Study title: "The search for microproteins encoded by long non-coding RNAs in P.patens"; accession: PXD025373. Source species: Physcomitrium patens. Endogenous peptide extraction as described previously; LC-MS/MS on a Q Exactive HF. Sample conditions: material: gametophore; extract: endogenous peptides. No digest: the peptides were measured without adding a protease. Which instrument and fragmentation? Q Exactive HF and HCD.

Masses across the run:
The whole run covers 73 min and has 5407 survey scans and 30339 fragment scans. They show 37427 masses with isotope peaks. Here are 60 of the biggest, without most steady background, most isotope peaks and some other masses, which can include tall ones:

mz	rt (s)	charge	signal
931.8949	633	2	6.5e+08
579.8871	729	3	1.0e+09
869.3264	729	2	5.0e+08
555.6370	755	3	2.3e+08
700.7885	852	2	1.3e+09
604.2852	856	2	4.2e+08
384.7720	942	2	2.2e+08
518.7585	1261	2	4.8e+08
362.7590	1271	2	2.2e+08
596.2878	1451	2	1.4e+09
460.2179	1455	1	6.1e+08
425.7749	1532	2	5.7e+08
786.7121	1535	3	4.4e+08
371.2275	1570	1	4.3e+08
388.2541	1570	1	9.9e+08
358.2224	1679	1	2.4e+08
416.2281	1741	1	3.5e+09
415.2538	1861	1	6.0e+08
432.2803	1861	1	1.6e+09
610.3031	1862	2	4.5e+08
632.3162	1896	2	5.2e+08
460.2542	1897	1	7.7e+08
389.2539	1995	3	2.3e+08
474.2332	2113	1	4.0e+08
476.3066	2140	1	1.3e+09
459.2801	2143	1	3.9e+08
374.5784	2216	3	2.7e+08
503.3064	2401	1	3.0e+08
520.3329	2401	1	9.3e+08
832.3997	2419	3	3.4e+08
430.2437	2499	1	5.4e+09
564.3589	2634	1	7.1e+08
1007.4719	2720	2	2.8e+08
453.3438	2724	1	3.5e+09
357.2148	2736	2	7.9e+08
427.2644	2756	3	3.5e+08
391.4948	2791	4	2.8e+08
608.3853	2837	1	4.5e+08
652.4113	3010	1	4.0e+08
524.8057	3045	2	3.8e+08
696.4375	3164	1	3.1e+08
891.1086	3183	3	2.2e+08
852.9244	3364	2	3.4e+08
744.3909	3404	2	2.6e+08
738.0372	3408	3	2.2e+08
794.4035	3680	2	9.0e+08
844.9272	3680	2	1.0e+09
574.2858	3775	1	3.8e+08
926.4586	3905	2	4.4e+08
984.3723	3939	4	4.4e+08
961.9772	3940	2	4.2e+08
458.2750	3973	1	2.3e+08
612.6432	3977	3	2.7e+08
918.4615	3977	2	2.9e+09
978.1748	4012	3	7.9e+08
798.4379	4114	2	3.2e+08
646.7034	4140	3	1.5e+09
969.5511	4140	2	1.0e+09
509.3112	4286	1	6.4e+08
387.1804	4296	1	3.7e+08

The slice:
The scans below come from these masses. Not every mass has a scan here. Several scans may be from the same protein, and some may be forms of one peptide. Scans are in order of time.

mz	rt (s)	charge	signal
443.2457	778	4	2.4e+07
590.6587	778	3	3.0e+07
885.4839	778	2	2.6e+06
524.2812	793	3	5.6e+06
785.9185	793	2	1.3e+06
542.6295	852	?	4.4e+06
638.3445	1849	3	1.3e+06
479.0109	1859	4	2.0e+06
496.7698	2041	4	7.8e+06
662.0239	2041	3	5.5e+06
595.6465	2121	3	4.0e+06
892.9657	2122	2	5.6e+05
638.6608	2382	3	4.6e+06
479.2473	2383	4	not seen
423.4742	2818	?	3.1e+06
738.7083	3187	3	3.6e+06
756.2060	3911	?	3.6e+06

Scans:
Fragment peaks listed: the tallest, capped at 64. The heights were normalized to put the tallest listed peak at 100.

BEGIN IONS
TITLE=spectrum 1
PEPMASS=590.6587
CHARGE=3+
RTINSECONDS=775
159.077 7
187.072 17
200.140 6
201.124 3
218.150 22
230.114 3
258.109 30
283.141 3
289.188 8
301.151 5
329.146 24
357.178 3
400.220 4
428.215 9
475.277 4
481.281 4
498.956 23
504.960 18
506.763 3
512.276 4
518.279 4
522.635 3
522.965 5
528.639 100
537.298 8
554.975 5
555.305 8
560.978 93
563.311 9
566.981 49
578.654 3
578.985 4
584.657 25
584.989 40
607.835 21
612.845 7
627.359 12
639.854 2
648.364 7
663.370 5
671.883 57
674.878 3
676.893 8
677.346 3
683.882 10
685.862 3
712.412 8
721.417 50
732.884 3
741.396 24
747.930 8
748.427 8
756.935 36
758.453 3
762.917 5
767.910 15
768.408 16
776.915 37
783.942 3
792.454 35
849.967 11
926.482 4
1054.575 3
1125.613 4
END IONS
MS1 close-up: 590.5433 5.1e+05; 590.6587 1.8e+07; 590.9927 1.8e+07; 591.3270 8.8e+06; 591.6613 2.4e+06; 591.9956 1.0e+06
Assigned peaks: 159.077 = a2, 187.072 = b2, 200.140 = y2-H2O, 201.124 = y2-NH3, 218.150 = y2, 230.114 = a3, 258.109 = b3, 289.188 = y3, 301.151 = a4, 329.146 = b4, 357.178 = int. DAAV, 400.220 = a5, 428.215 = b5, 504.960 = y14+++, 506.763 = b10++, 528.639 = y15+++, 566.981 = y16+++, 584.657 = p-H2O+++, 584.989 = p-NH3+++, 607.835 = y11++, 663.370 = y12-NH3++, 671.883 = y12++, 677.346 = b13++, 712.412 = y13-H2O++, 721.417 = y13++, 732.884 = b14-NH3++, 741.396 = b8, 747.930 = y14-H2O++, 748.427 = y14-NH3++, 756.935 = y14++, 758.453 = y7, 767.910 = b15-H2O++, 768.408 = b15-NH3++, 776.915 = b15++, 783.942 = y15-NH3++, 792.454 = y15++, 849.967 = y16++
Potential peptides:
- ADAAVKNARDNLNKAKA | 0.99
Protein: Uncharacterized protein (LOC112272658, A0A2K1IX92)

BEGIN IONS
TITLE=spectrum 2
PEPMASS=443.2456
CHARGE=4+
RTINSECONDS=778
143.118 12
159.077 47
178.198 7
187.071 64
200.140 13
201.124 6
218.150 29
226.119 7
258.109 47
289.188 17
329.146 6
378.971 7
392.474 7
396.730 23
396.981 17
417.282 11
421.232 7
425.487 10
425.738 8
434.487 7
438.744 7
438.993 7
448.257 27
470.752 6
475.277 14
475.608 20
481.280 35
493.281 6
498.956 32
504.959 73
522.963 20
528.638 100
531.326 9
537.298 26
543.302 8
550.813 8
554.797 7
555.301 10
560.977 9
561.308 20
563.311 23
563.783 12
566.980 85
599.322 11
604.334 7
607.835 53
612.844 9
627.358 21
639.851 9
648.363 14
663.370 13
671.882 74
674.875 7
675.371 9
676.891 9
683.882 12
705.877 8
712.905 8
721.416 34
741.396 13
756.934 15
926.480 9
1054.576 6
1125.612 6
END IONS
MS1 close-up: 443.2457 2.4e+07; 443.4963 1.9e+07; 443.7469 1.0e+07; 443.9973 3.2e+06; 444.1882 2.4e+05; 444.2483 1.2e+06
The same neutral mass as scan 1, at another charge and at about the same time. The peaks in common include scan 1's y3, y11++, y12++, y13++, y14++, y14+++, y15+++ and y16+++.
Assigned peaks: 159.077 = a2, 187.071 = b2, 200.140 = y2-H2O, 201.124 = y2-NH3, 218.150 = y2, 258.109 = b3, 289.188 = y3, 329.146 = b4, 378.971 = y14++++, 396.730 = y15++++, 396.981 = y15++++ M+1, 417.282 = y4, 425.487 = y16++++, 425.738 = y16++++ M+1, 438.744 = p-H2O++++, 438.993 = p-NH3++++, 448.257 = y12+++, 481.280 = y13+++, 504.959 = y14+++, 528.638 = y15+++, 531.326 = y5, 550.813 = y10++, 560.977 = b16+++, 563.783 = b11++, 566.980 = y16+++, 599.322 = y11-NH3++, 607.835 = y11++, 663.370 = y12-NH3++, 671.882 = y12++, 712.905 = y13-NH3++, 721.416 = y13++, 741.396 = b8, 756.934 = y14++
Potential peptides:
- ADAAVKNARDNLNKAKA | 0.99
Protein: Uncharacterized protein (LOC112272658, A0A2K1IX92)

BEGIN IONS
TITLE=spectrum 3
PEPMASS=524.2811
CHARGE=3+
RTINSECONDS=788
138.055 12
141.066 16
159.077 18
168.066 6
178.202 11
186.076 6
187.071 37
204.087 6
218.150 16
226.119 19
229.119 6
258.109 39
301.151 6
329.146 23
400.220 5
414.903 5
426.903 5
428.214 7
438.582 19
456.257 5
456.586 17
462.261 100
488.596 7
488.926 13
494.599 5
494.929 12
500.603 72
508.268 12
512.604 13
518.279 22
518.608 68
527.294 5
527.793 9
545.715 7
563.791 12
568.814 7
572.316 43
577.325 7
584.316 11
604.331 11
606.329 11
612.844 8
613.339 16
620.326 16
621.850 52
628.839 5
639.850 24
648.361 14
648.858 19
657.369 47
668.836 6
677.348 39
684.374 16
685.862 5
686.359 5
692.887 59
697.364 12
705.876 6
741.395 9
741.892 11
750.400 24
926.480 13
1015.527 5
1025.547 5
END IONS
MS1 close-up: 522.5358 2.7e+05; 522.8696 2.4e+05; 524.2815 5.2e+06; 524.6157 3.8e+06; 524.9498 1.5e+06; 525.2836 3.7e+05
Compared with scan 2, the neutral mass is about 199.13 Da lighter. Recurring here: scan 2's b2, b3, b4, b8 and y2. Moved by the same mass, divided by the ion's charge: scan 2's y11++ to 508.268 (y9++ here), y12++ to 572.316 (y10++ here), y13++ to 621.850 (y11++ here), y14++ to 657.369 (y12++ here), y14+++ to 438.582 (y12+++ here).
Assigned peaks: 159.077 = a2, 187.071 = b2, 218.150 = y2, 258.109 = b3, 301.151 = a4, 329.146 = b4, 400.220 = a5, 428.214 = b5, 438.582 = y12+++, 462.261 = y13+++, 500.603 = y14+++, 508.268 = y9++, 518.279 = p-H2O+++, 518.608 = p-NH3+++, 572.316 = y10++, 612.844 = y11-H2O++, 613.339 = y11-NH3++, 620.326 = b12++, 621.850 = y11++, 648.361 = y12-H2O++, 648.858 = y12-NH3++, 657.369 = y12++, 668.836 = b13-NH3++, 677.348 = b13++, 684.374 = y13-NH3++, 692.887 = y13++, 741.395 = b8, 741.892 = y14-NH3++, 750.400 = y14++, 1015.527 = y9
Potential peptides:
- ADAAVKNARDNLNKA | 0.99
Protein: Uncharacterized protein (LOC112272658, A0A2K1IX92)

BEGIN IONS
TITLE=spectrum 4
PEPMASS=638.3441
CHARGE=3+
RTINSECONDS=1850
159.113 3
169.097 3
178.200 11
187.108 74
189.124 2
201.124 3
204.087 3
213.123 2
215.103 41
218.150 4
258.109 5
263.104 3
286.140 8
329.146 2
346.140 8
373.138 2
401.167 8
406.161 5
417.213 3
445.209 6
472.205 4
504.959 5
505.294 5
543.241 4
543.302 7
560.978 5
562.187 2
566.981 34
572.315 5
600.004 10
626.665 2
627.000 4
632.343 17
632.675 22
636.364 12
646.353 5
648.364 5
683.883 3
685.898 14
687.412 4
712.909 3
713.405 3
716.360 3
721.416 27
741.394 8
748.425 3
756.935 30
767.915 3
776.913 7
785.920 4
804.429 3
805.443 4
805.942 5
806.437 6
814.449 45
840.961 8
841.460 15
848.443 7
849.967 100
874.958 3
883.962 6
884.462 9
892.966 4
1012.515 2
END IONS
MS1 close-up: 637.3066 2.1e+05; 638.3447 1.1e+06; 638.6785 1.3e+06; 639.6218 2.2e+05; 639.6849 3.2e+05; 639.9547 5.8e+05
Assigned peaks: 187.108 = a2, 201.124 = y2-NH3, 215.103 = b2, 218.150 = y2, 258.109 = int. ADA, 286.140 = b3, 329.146 = int. ADAA, 401.167 = b4, 472.205 = b5, 543.241 = b6, 543.302 = y15+++, 566.981 = y16+++, 572.315 = y10++, 600.004 = y17+++, 632.343 = p-H2O+++, 632.675 = p-NH3+++, 636.364 = y11++, 685.898 = y12++, 687.412 = y6, 712.909 = y13-NH3++, 713.405 = y13-NH3++ M+1, 721.416 = y13++, 748.425 = y14-NH3++, 756.935 = y14++, 805.443 = y15-H2O++, 805.942 = y15-NH3++, 806.437 = y15-NH3++ M+1, 814.449 = y15++, 840.961 = y16-H2O++, 841.460 = y16-NH3++, 848.443 = b16++, 849.967 = y16++, 874.958 = b17-H2O++, 883.962 = b17++, 884.462 = b17++ M+1
Potential peptides:
- DVADAAVKNARDNLNKAK | 0.99
Protein: Uncharacterized protein (LOC112272658, A0A2K1IX92)

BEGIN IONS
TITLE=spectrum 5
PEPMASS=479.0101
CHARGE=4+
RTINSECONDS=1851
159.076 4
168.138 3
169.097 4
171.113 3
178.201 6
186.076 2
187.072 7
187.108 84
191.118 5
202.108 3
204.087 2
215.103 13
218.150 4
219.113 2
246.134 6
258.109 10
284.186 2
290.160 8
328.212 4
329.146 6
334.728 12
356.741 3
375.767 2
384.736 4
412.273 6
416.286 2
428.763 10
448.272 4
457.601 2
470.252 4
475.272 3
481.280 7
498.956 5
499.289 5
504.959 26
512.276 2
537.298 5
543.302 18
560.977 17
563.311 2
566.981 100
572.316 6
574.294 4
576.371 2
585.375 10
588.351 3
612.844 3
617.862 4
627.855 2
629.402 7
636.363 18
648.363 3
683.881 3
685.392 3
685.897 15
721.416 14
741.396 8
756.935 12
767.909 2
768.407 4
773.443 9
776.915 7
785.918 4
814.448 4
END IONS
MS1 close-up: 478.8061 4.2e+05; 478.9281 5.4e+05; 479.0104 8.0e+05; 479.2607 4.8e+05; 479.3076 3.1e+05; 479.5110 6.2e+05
Same neutral mass as scan 4, in a different charge state and at about the same time. Recurring here: that scan's y10++, y11++, y12++, y13++, y14++, y15++, y15+++ and y16+++.
Assigned peaks: 159.076 = int. AD-CO, 171.113 = int. VA, 187.072 = int. AD, 187.108 = a2, 215.103 = b2, 218.150 = y2, 258.109 = int. ADA, 329.146 = int. ADAA, 457.601 = y12+++, 481.280 = y13+++, 504.959 = y14+++, 543.302 = y15+++, 563.311 = y10-H2O++, 566.981 = y16+++, 572.316 = y10++, 627.855 = y11-NH3++, 636.363 = y11++, 685.897 = y12++, 721.416 = y13++, 756.935 = y14++, 814.448 = y15++
Potential peptides:
- DVADAAVKNARDNLNKAK | 0.90
Protein: Uncharacterized protein (LOC112272658, A0A2K1IX92)

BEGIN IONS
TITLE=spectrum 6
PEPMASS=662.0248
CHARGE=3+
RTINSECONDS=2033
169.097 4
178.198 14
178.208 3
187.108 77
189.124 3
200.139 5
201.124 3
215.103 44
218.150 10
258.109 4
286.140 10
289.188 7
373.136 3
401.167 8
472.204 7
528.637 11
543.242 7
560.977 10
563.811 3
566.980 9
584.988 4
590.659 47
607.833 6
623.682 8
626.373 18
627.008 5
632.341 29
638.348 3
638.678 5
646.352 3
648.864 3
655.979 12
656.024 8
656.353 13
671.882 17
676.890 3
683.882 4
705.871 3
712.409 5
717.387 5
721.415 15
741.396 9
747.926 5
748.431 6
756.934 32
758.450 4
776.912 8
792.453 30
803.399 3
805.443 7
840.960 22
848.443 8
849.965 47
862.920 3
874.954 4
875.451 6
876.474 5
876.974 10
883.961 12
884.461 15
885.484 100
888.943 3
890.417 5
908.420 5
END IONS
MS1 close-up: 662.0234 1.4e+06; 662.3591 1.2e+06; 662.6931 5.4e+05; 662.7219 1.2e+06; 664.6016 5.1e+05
Relative to scan 5, this peptide measures about 71.04 Da heavier. Shared peaks include scan 5's b2. Shifted by that mass, divided by the ion's charge: scan 5's y2 to 289.188 (y3 here), y10++ to 607.833 (y11++ here), y11++ to 671.882 (y12++ here), y12++ to 721.415 (y13++ here), y13++ to 756.934 (y14++ here).
Assigned peaks: 187.108 = a2, 200.139 = y2-H2O, 201.124 = y2-NH3, 215.103 = b2, 218.150 = y2, 258.109 = int. ADA, 286.140 = b3, 289.188 = y3, 401.167 = b4, 472.204 = b5, 543.242 = b6, 566.980 = y16+++, 590.659 = y17+++, 607.833 = y11++, 623.682 = y18+++, 656.024 = p-H2O+++, 656.353 = p-NH3+++, 671.882 = y12++, 712.409 = y13-H2O++, 721.415 = y13++, 747.926 = y14-H2O++, 748.431 = y14-H2O++ M+1, 756.934 = y14++, 758.450 = y7, 792.453 = y15++, 840.960 = y16-H2O++, 848.443 = b16++, 849.965 = y16++, 874.954 = b17-H2O++, 875.451 = b17-NH3++, 876.474 = y17-H2O++, 876.974 = y17-NH3++, 883.961 = b17++, 884.461 = b17++ M+1, 885.484 = y17++
Potential peptides:
- DVADAAVKNARDNLNKAKA | 0.99
Protein: Uncharacterized protein (LOC112272658, A0A2K1IX92)

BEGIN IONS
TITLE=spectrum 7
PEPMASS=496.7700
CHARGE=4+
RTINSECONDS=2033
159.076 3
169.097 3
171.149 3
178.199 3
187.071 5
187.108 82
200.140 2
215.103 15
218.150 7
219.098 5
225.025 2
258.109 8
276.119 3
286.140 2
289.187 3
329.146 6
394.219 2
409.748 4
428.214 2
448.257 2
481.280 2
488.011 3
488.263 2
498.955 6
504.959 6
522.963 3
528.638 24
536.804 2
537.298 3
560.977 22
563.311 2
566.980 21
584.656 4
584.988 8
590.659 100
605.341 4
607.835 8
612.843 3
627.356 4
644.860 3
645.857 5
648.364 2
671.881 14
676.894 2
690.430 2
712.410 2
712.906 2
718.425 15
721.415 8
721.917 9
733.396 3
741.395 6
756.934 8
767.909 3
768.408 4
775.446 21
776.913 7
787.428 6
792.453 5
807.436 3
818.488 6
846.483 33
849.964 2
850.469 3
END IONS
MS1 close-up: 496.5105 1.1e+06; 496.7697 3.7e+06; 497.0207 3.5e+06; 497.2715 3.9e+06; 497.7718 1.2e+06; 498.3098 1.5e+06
The same neutral mass as scan 6, in a different charge state and at about the same time. Shared peaks include scan 6's y11++, y12++, y13++, y14++, y15++, y16++, y16+++ and y17+++.
Assigned peaks: 159.076 = int. AD-CO, 187.071 = int. AD, 187.108 = a2, 200.140 = y2-H2O, 215.103 = b2, 218.150 = y2, 258.109 = int. ADA, 286.140 = b3, 289.187 = y3, 329.146 = int. ADAA, 448.257 = y12+++, 481.280 = y13+++, 504.959 = y14+++, 528.638 = y15+++, 566.980 = y16+++, 590.659 = y17+++, 607.835 = y11++, 671.881 = y12++, 712.410 = y13-H2O++, 712.906 = y13-NH3++, 721.415 = y13++, 721.917 = y13++ M+1, 756.934 = y14++, 792.453 = y15++, 849.964 = y16++, 850.469 = y16++ M+1
Potential peptides:
- DVADAAVKNARDNLNKAKA | 0.99
Protein: Uncharacterized protein (LOC112272658, A0A2K1IX92)

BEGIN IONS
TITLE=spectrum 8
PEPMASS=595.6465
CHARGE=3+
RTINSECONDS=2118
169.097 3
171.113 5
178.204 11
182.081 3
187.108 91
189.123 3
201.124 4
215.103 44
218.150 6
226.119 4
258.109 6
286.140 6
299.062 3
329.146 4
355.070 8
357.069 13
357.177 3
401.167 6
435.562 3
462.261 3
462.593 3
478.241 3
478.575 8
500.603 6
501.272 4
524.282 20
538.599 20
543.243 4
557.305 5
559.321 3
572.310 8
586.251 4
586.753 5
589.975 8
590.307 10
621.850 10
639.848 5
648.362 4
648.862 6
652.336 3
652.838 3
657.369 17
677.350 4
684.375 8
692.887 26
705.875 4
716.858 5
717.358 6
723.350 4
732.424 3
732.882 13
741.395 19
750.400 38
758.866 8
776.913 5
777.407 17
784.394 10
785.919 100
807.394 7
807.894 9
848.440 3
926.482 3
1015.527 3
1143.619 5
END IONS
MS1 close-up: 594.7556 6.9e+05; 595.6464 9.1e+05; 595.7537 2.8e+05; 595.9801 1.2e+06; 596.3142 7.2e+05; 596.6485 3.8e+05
Against scan 4, the neutral mass is about 128.09 Da lighter. Recurring here: scan 4's b2, b3, b4, b6 and b16++. Shifted by that mass, divided by the ion's charge: scan 4's y6 to 559.321 (y5 here), y11++ to 572.310 (y10++ here), y12++ to 621.850 (y11++ here), y13++ to 657.369 (y12++ here), y14++ to 692.887 (y13++ here).
Assigned peaks: 171.113 = int. VA, 187.108 = a2, 201.124 = y2-NH3, 215.103 = b2, 218.150 = y2, 258.109 = int. ADA, 286.140 = b3, 329.146 = int. ADAA, 357.177 = int. VADA, 401.167 = b4, 478.241 = b10++, 500.603 = y14+++, 524.282 = y15+++, 543.243 = b6, 557.305 = y16+++, 559.321 = y5, 572.310 = y10++, 589.975 = p-NH3+++, 590.307 = p-NH3+++ M+1, 621.850 = y11++, 648.362 = y12-H2O++, 648.862 = y12-H2O++ M+1, 657.369 = y12++, 684.375 = y13-NH3++, 692.887 = y13++, 741.395 = y14-H2O++, 750.400 = y14++, 776.913 = y15-H2O++, 777.407 = y15-NH3++, 784.394 = b15++, 785.919 = y15++, 848.440 = b16++, 1015.527 = y9, 1143.619 = y10
Potential peptides:
- DVADAAVKNARDNLNKA | 0.99
Protein: Uncharacterized protein (LOC112272658, A0A2K1IX92)

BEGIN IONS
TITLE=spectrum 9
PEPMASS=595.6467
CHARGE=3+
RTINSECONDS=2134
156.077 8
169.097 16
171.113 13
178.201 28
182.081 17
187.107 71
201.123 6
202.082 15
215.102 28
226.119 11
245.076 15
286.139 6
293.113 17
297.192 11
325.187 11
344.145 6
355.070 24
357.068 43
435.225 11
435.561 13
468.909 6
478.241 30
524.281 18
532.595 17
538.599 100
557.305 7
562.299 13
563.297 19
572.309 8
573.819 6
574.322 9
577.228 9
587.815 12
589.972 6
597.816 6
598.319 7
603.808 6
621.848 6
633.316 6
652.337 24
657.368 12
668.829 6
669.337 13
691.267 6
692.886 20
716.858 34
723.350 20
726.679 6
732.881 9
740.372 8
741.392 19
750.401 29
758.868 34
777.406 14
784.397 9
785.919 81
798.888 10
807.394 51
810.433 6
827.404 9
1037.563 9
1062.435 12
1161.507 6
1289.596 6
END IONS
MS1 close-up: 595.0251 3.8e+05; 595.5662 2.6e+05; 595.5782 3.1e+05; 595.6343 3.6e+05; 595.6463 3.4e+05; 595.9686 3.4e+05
The same precursor as scan 8 and at about the same time. The peaks in common include that scan's y10++, y11++, y12++, y13++, y14++, y15++, y15+++ and y16+++.
Assigned peaks: 187.107 = a2, 201.123 = y2-NH3, 215.102 = b2, 286.139 = b3, 478.241 = b10++, 524.281 = y15+++, 557.305 = y16+++, 572.309 = y10++, 589.972 = p-NH3+++, 621.848 = y11++, 657.368 = y12++, 692.886 = y13++, 741.392 = y14-H2O++, 750.401 = y14++, 777.406 = y15-NH3++, 784.397 = b15++, 785.919 = y15++
Potential peptides:
- DVADAAVKNARDNLNKA | 0.99
Protein: Uncharacterized protein (LOC112272658, A0A2K1IX92)
Likely co-fragmented peptide: AVPAGVKVEEINHEEY, charge 3, m/z 595.30; its peaks: 171.113 = b2, 182.081 = y1, 577.228 = y4, 691.267 = y5, 1062.435 = y8, 1161.507 = y9, 1289.596 = y10

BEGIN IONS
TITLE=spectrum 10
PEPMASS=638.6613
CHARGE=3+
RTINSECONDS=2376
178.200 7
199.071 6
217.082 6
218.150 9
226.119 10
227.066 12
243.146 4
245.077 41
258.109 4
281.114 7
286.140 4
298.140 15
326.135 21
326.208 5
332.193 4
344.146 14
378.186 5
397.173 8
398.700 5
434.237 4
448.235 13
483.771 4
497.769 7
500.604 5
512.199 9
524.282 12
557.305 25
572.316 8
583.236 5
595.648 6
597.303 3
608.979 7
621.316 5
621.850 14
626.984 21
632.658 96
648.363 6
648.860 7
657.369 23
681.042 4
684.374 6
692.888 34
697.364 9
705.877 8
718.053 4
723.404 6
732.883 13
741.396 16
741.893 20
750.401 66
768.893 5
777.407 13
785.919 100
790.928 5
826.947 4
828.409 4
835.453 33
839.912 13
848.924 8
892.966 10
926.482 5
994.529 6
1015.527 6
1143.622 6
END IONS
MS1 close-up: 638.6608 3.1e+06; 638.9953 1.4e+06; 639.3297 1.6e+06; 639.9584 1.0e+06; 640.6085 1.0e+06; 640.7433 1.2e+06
Compared with scan 9, the neutral mass is about 129.04 Da heavier. Recurring here: that scan's y10++, y11++, y12++, y13++, y14++, y15++, y15+++ and y16+++. Shifted by that mass, divided by the ion's charge: that scan's b2 to 344.146 (b3 here), b15++ to 848.924 (b16++ here).
Assigned peaks: 217.082 = a2, 218.150 = y2, 227.066 = b2-H2O, 243.146 = int. KN, 245.077 = b2, 258.109 = int. ADA, 286.140 = int. DVA, 326.135 = b3-H2O, 332.193 = y3, 344.146 = b3, 397.173 = b4-H2O, 512.199 = b5-H2O, 524.282 = y15+++, 557.305 = y16+++, 572.316 = y10++, 583.236 = b6-H2O, 595.648 = y17+++, 621.850 = y11++, 632.658 = p-H2O+++, 648.363 = y12-H2O++, 648.860 = y12-NH3++, 657.369 = y12++, 684.374 = y13-NH3++, 692.888 = y13++, 741.396 = y14-H2O++, 741.893 = y14-NH3++, 750.401 = y14++, 777.407 = y15-NH3++, 785.919 = y15++, 826.947 = y16-NH3++, 835.453 = y16++, 839.912 = b16-H2O++, 848.924 = b16++, 892.966 = y17++, 1015.527 = y9, 1143.622 = y10
Potential peptides:
- EDVADAAVKNARDNLNKA | 0.99
Protein: Uncharacterized protein (LOC112272658, A0A2K1IX92)

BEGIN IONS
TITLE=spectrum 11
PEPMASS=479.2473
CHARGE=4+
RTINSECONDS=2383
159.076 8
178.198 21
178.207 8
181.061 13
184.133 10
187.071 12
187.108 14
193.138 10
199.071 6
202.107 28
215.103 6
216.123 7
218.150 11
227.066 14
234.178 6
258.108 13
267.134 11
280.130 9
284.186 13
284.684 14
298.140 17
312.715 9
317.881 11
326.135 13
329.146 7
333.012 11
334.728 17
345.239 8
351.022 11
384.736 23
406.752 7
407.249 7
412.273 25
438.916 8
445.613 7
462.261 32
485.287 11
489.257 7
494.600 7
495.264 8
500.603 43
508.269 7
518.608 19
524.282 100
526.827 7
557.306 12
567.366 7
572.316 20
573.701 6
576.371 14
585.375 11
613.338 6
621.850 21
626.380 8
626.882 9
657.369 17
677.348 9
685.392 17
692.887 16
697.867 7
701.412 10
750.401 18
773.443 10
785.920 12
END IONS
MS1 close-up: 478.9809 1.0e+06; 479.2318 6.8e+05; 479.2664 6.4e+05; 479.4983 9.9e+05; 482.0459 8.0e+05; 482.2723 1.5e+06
Same neutral mass as scan 10, in a different charge state and at about the same time. The peaks in common include scan 10's y10++, y11++, y12++, y13++, y14++, y15++, y15+++ and y16+++.
Assigned peaks: 218.150 = y2, 227.066 = b2-H2O, 258.108 = int. ADA, 326.135 = b3-H2O, 329.146 = int. ADAA, 462.261 = y13+++, 500.603 = y14+++, 508.269 = y9++, 524.282 = y15+++, 557.306 = y16+++, 572.316 = y10++, 613.338 = y11-NH3++, 621.850 = y11++, 657.369 = y12++, 692.887 = y13++, 750.401 = y14++, 785.920 = y15++
Potential peptides:
- EDVADAAVKNARDNLNKA | 0.99
Protein: Uncharacterized protein (LOC112272658, A0A2K1IX92)

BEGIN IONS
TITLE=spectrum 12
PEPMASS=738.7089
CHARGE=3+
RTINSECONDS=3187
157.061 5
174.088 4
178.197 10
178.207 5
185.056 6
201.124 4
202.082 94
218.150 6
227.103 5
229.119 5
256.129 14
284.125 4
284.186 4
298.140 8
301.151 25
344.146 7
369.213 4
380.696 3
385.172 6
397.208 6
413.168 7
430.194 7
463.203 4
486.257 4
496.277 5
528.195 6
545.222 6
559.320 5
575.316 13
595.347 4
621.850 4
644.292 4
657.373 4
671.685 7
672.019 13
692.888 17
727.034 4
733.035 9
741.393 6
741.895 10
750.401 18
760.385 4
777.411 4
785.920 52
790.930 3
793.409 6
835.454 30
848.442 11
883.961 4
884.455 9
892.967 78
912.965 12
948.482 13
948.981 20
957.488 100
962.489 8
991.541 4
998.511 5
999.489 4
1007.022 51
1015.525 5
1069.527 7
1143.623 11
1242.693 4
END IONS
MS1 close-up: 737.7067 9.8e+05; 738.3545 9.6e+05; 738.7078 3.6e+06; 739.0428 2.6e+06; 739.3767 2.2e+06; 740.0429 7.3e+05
Relative to scan 10, the neutral mass is about 300.14 Da heavier. Recurring here: scan 10's y10, y11++, y12++, y13++, y14++, y15++, y16++ and y17++. Moved by the same mass: scan 10's b2 to 545.222 (b5 here), b3 to 644.292 (b6 here).
Assigned peaks: 174.088 = a2, 185.056 = b2-NH3, 201.124 = y2-NH3, 202.082 = b2, 218.150 = y2, 229.119 = int. VE, 284.125 = b3-NH3, 301.151 = b3, 344.146 = int. VED, 413.168 = b4-NH3, 430.194 = b4, 528.195 = b5-NH3, 545.222 = b5, 559.320 = y5, 621.850 = y11++, 644.292 = b6, 657.373 = y12++, 671.685 = y19+++, 672.019 = y19+++ M+1, 692.888 = y13++, 733.035 = p-NH3+++, 741.393 = y14-H2O++, 741.895 = y14-H2O++ M+1, 750.401 = y14++, 777.411 = y15-NH3++, 785.920 = y15++, 835.454 = y16++, 883.961 = y17-H2O++, 884.455 = y8-NH3, 892.967 = y17++, 948.482 = y18-H2O++, 948.981 = y18-NH3++, 957.488 = y18++, 998.511 = y9-NH3, 1007.022 = y19++, 1015.525 = y9, 1143.623 = y10, 1242.693 = y11
Potential peptides:
- SNVEDVADAAVKNARDNLNKA | 0.99
Protein: Uncharacterized protein (LOC112272658, A0A2K1IX92)

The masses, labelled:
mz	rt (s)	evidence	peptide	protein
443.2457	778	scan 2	ADAAVKNARDNLNKAKA	Uncharacterized protein (A0A2K1IX92)
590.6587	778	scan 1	ADAAVKNARDNLNKAKA	Uncharacterized protein (A0A2K1IX92)
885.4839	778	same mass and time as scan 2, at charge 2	ADAAVKNARDNLNKAKA	Uncharacterized protein (A0A2K1IX92)
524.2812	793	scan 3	ADAAVKNARDNLNKA	Uncharacterized protein (A0A2K1IX92)
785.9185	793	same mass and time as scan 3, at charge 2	ADAAVKNARDNLNKA	Uncharacterized protein (A0A2K1IX92)
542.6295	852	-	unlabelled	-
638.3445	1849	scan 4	DVADAAVKNARDNLNKAK	Uncharacterized protein (A0A2K1IX92)
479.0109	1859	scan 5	DVADAAVKNARDNLNKAK	Uncharacterized protein (A0A2K1IX92)
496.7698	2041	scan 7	DVADAAVKNARDNLNKAKA	Uncharacterized protein (A0A2K1IX92)
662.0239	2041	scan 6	DVADAAVKNARDNLNKAKA	Uncharacterized protein (A0A2K1IX92)
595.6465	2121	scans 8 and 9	DVADAAVKNARDNLNKA	Uncharacterized protein (A0A2K1IX92)
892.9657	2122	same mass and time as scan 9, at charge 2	DVADAAVKNARDNLNKA	Uncharacterized protein (A0A2K1IX92)
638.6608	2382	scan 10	EDVADAAVKNARDNLNKA	Uncharacterized protein (A0A2K1IX92)
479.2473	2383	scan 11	EDVADAAVKNARDNLNKA	Uncharacterized protein (A0A2K1IX92)
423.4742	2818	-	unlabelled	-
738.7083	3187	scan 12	SNVEDVADAAVKNARDNLNKA	Uncharacterized protein (A0A2K1IX92)
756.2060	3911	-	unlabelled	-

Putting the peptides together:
- Scans 1, 2, 3, 4, 5, 6, 7, 8, 9, 10, 11 and 12: 7 peptides of Uncharacterized protein (LOC112272658, A0A2K1IX92). These scans cover residues 147-169 of its 278 residues.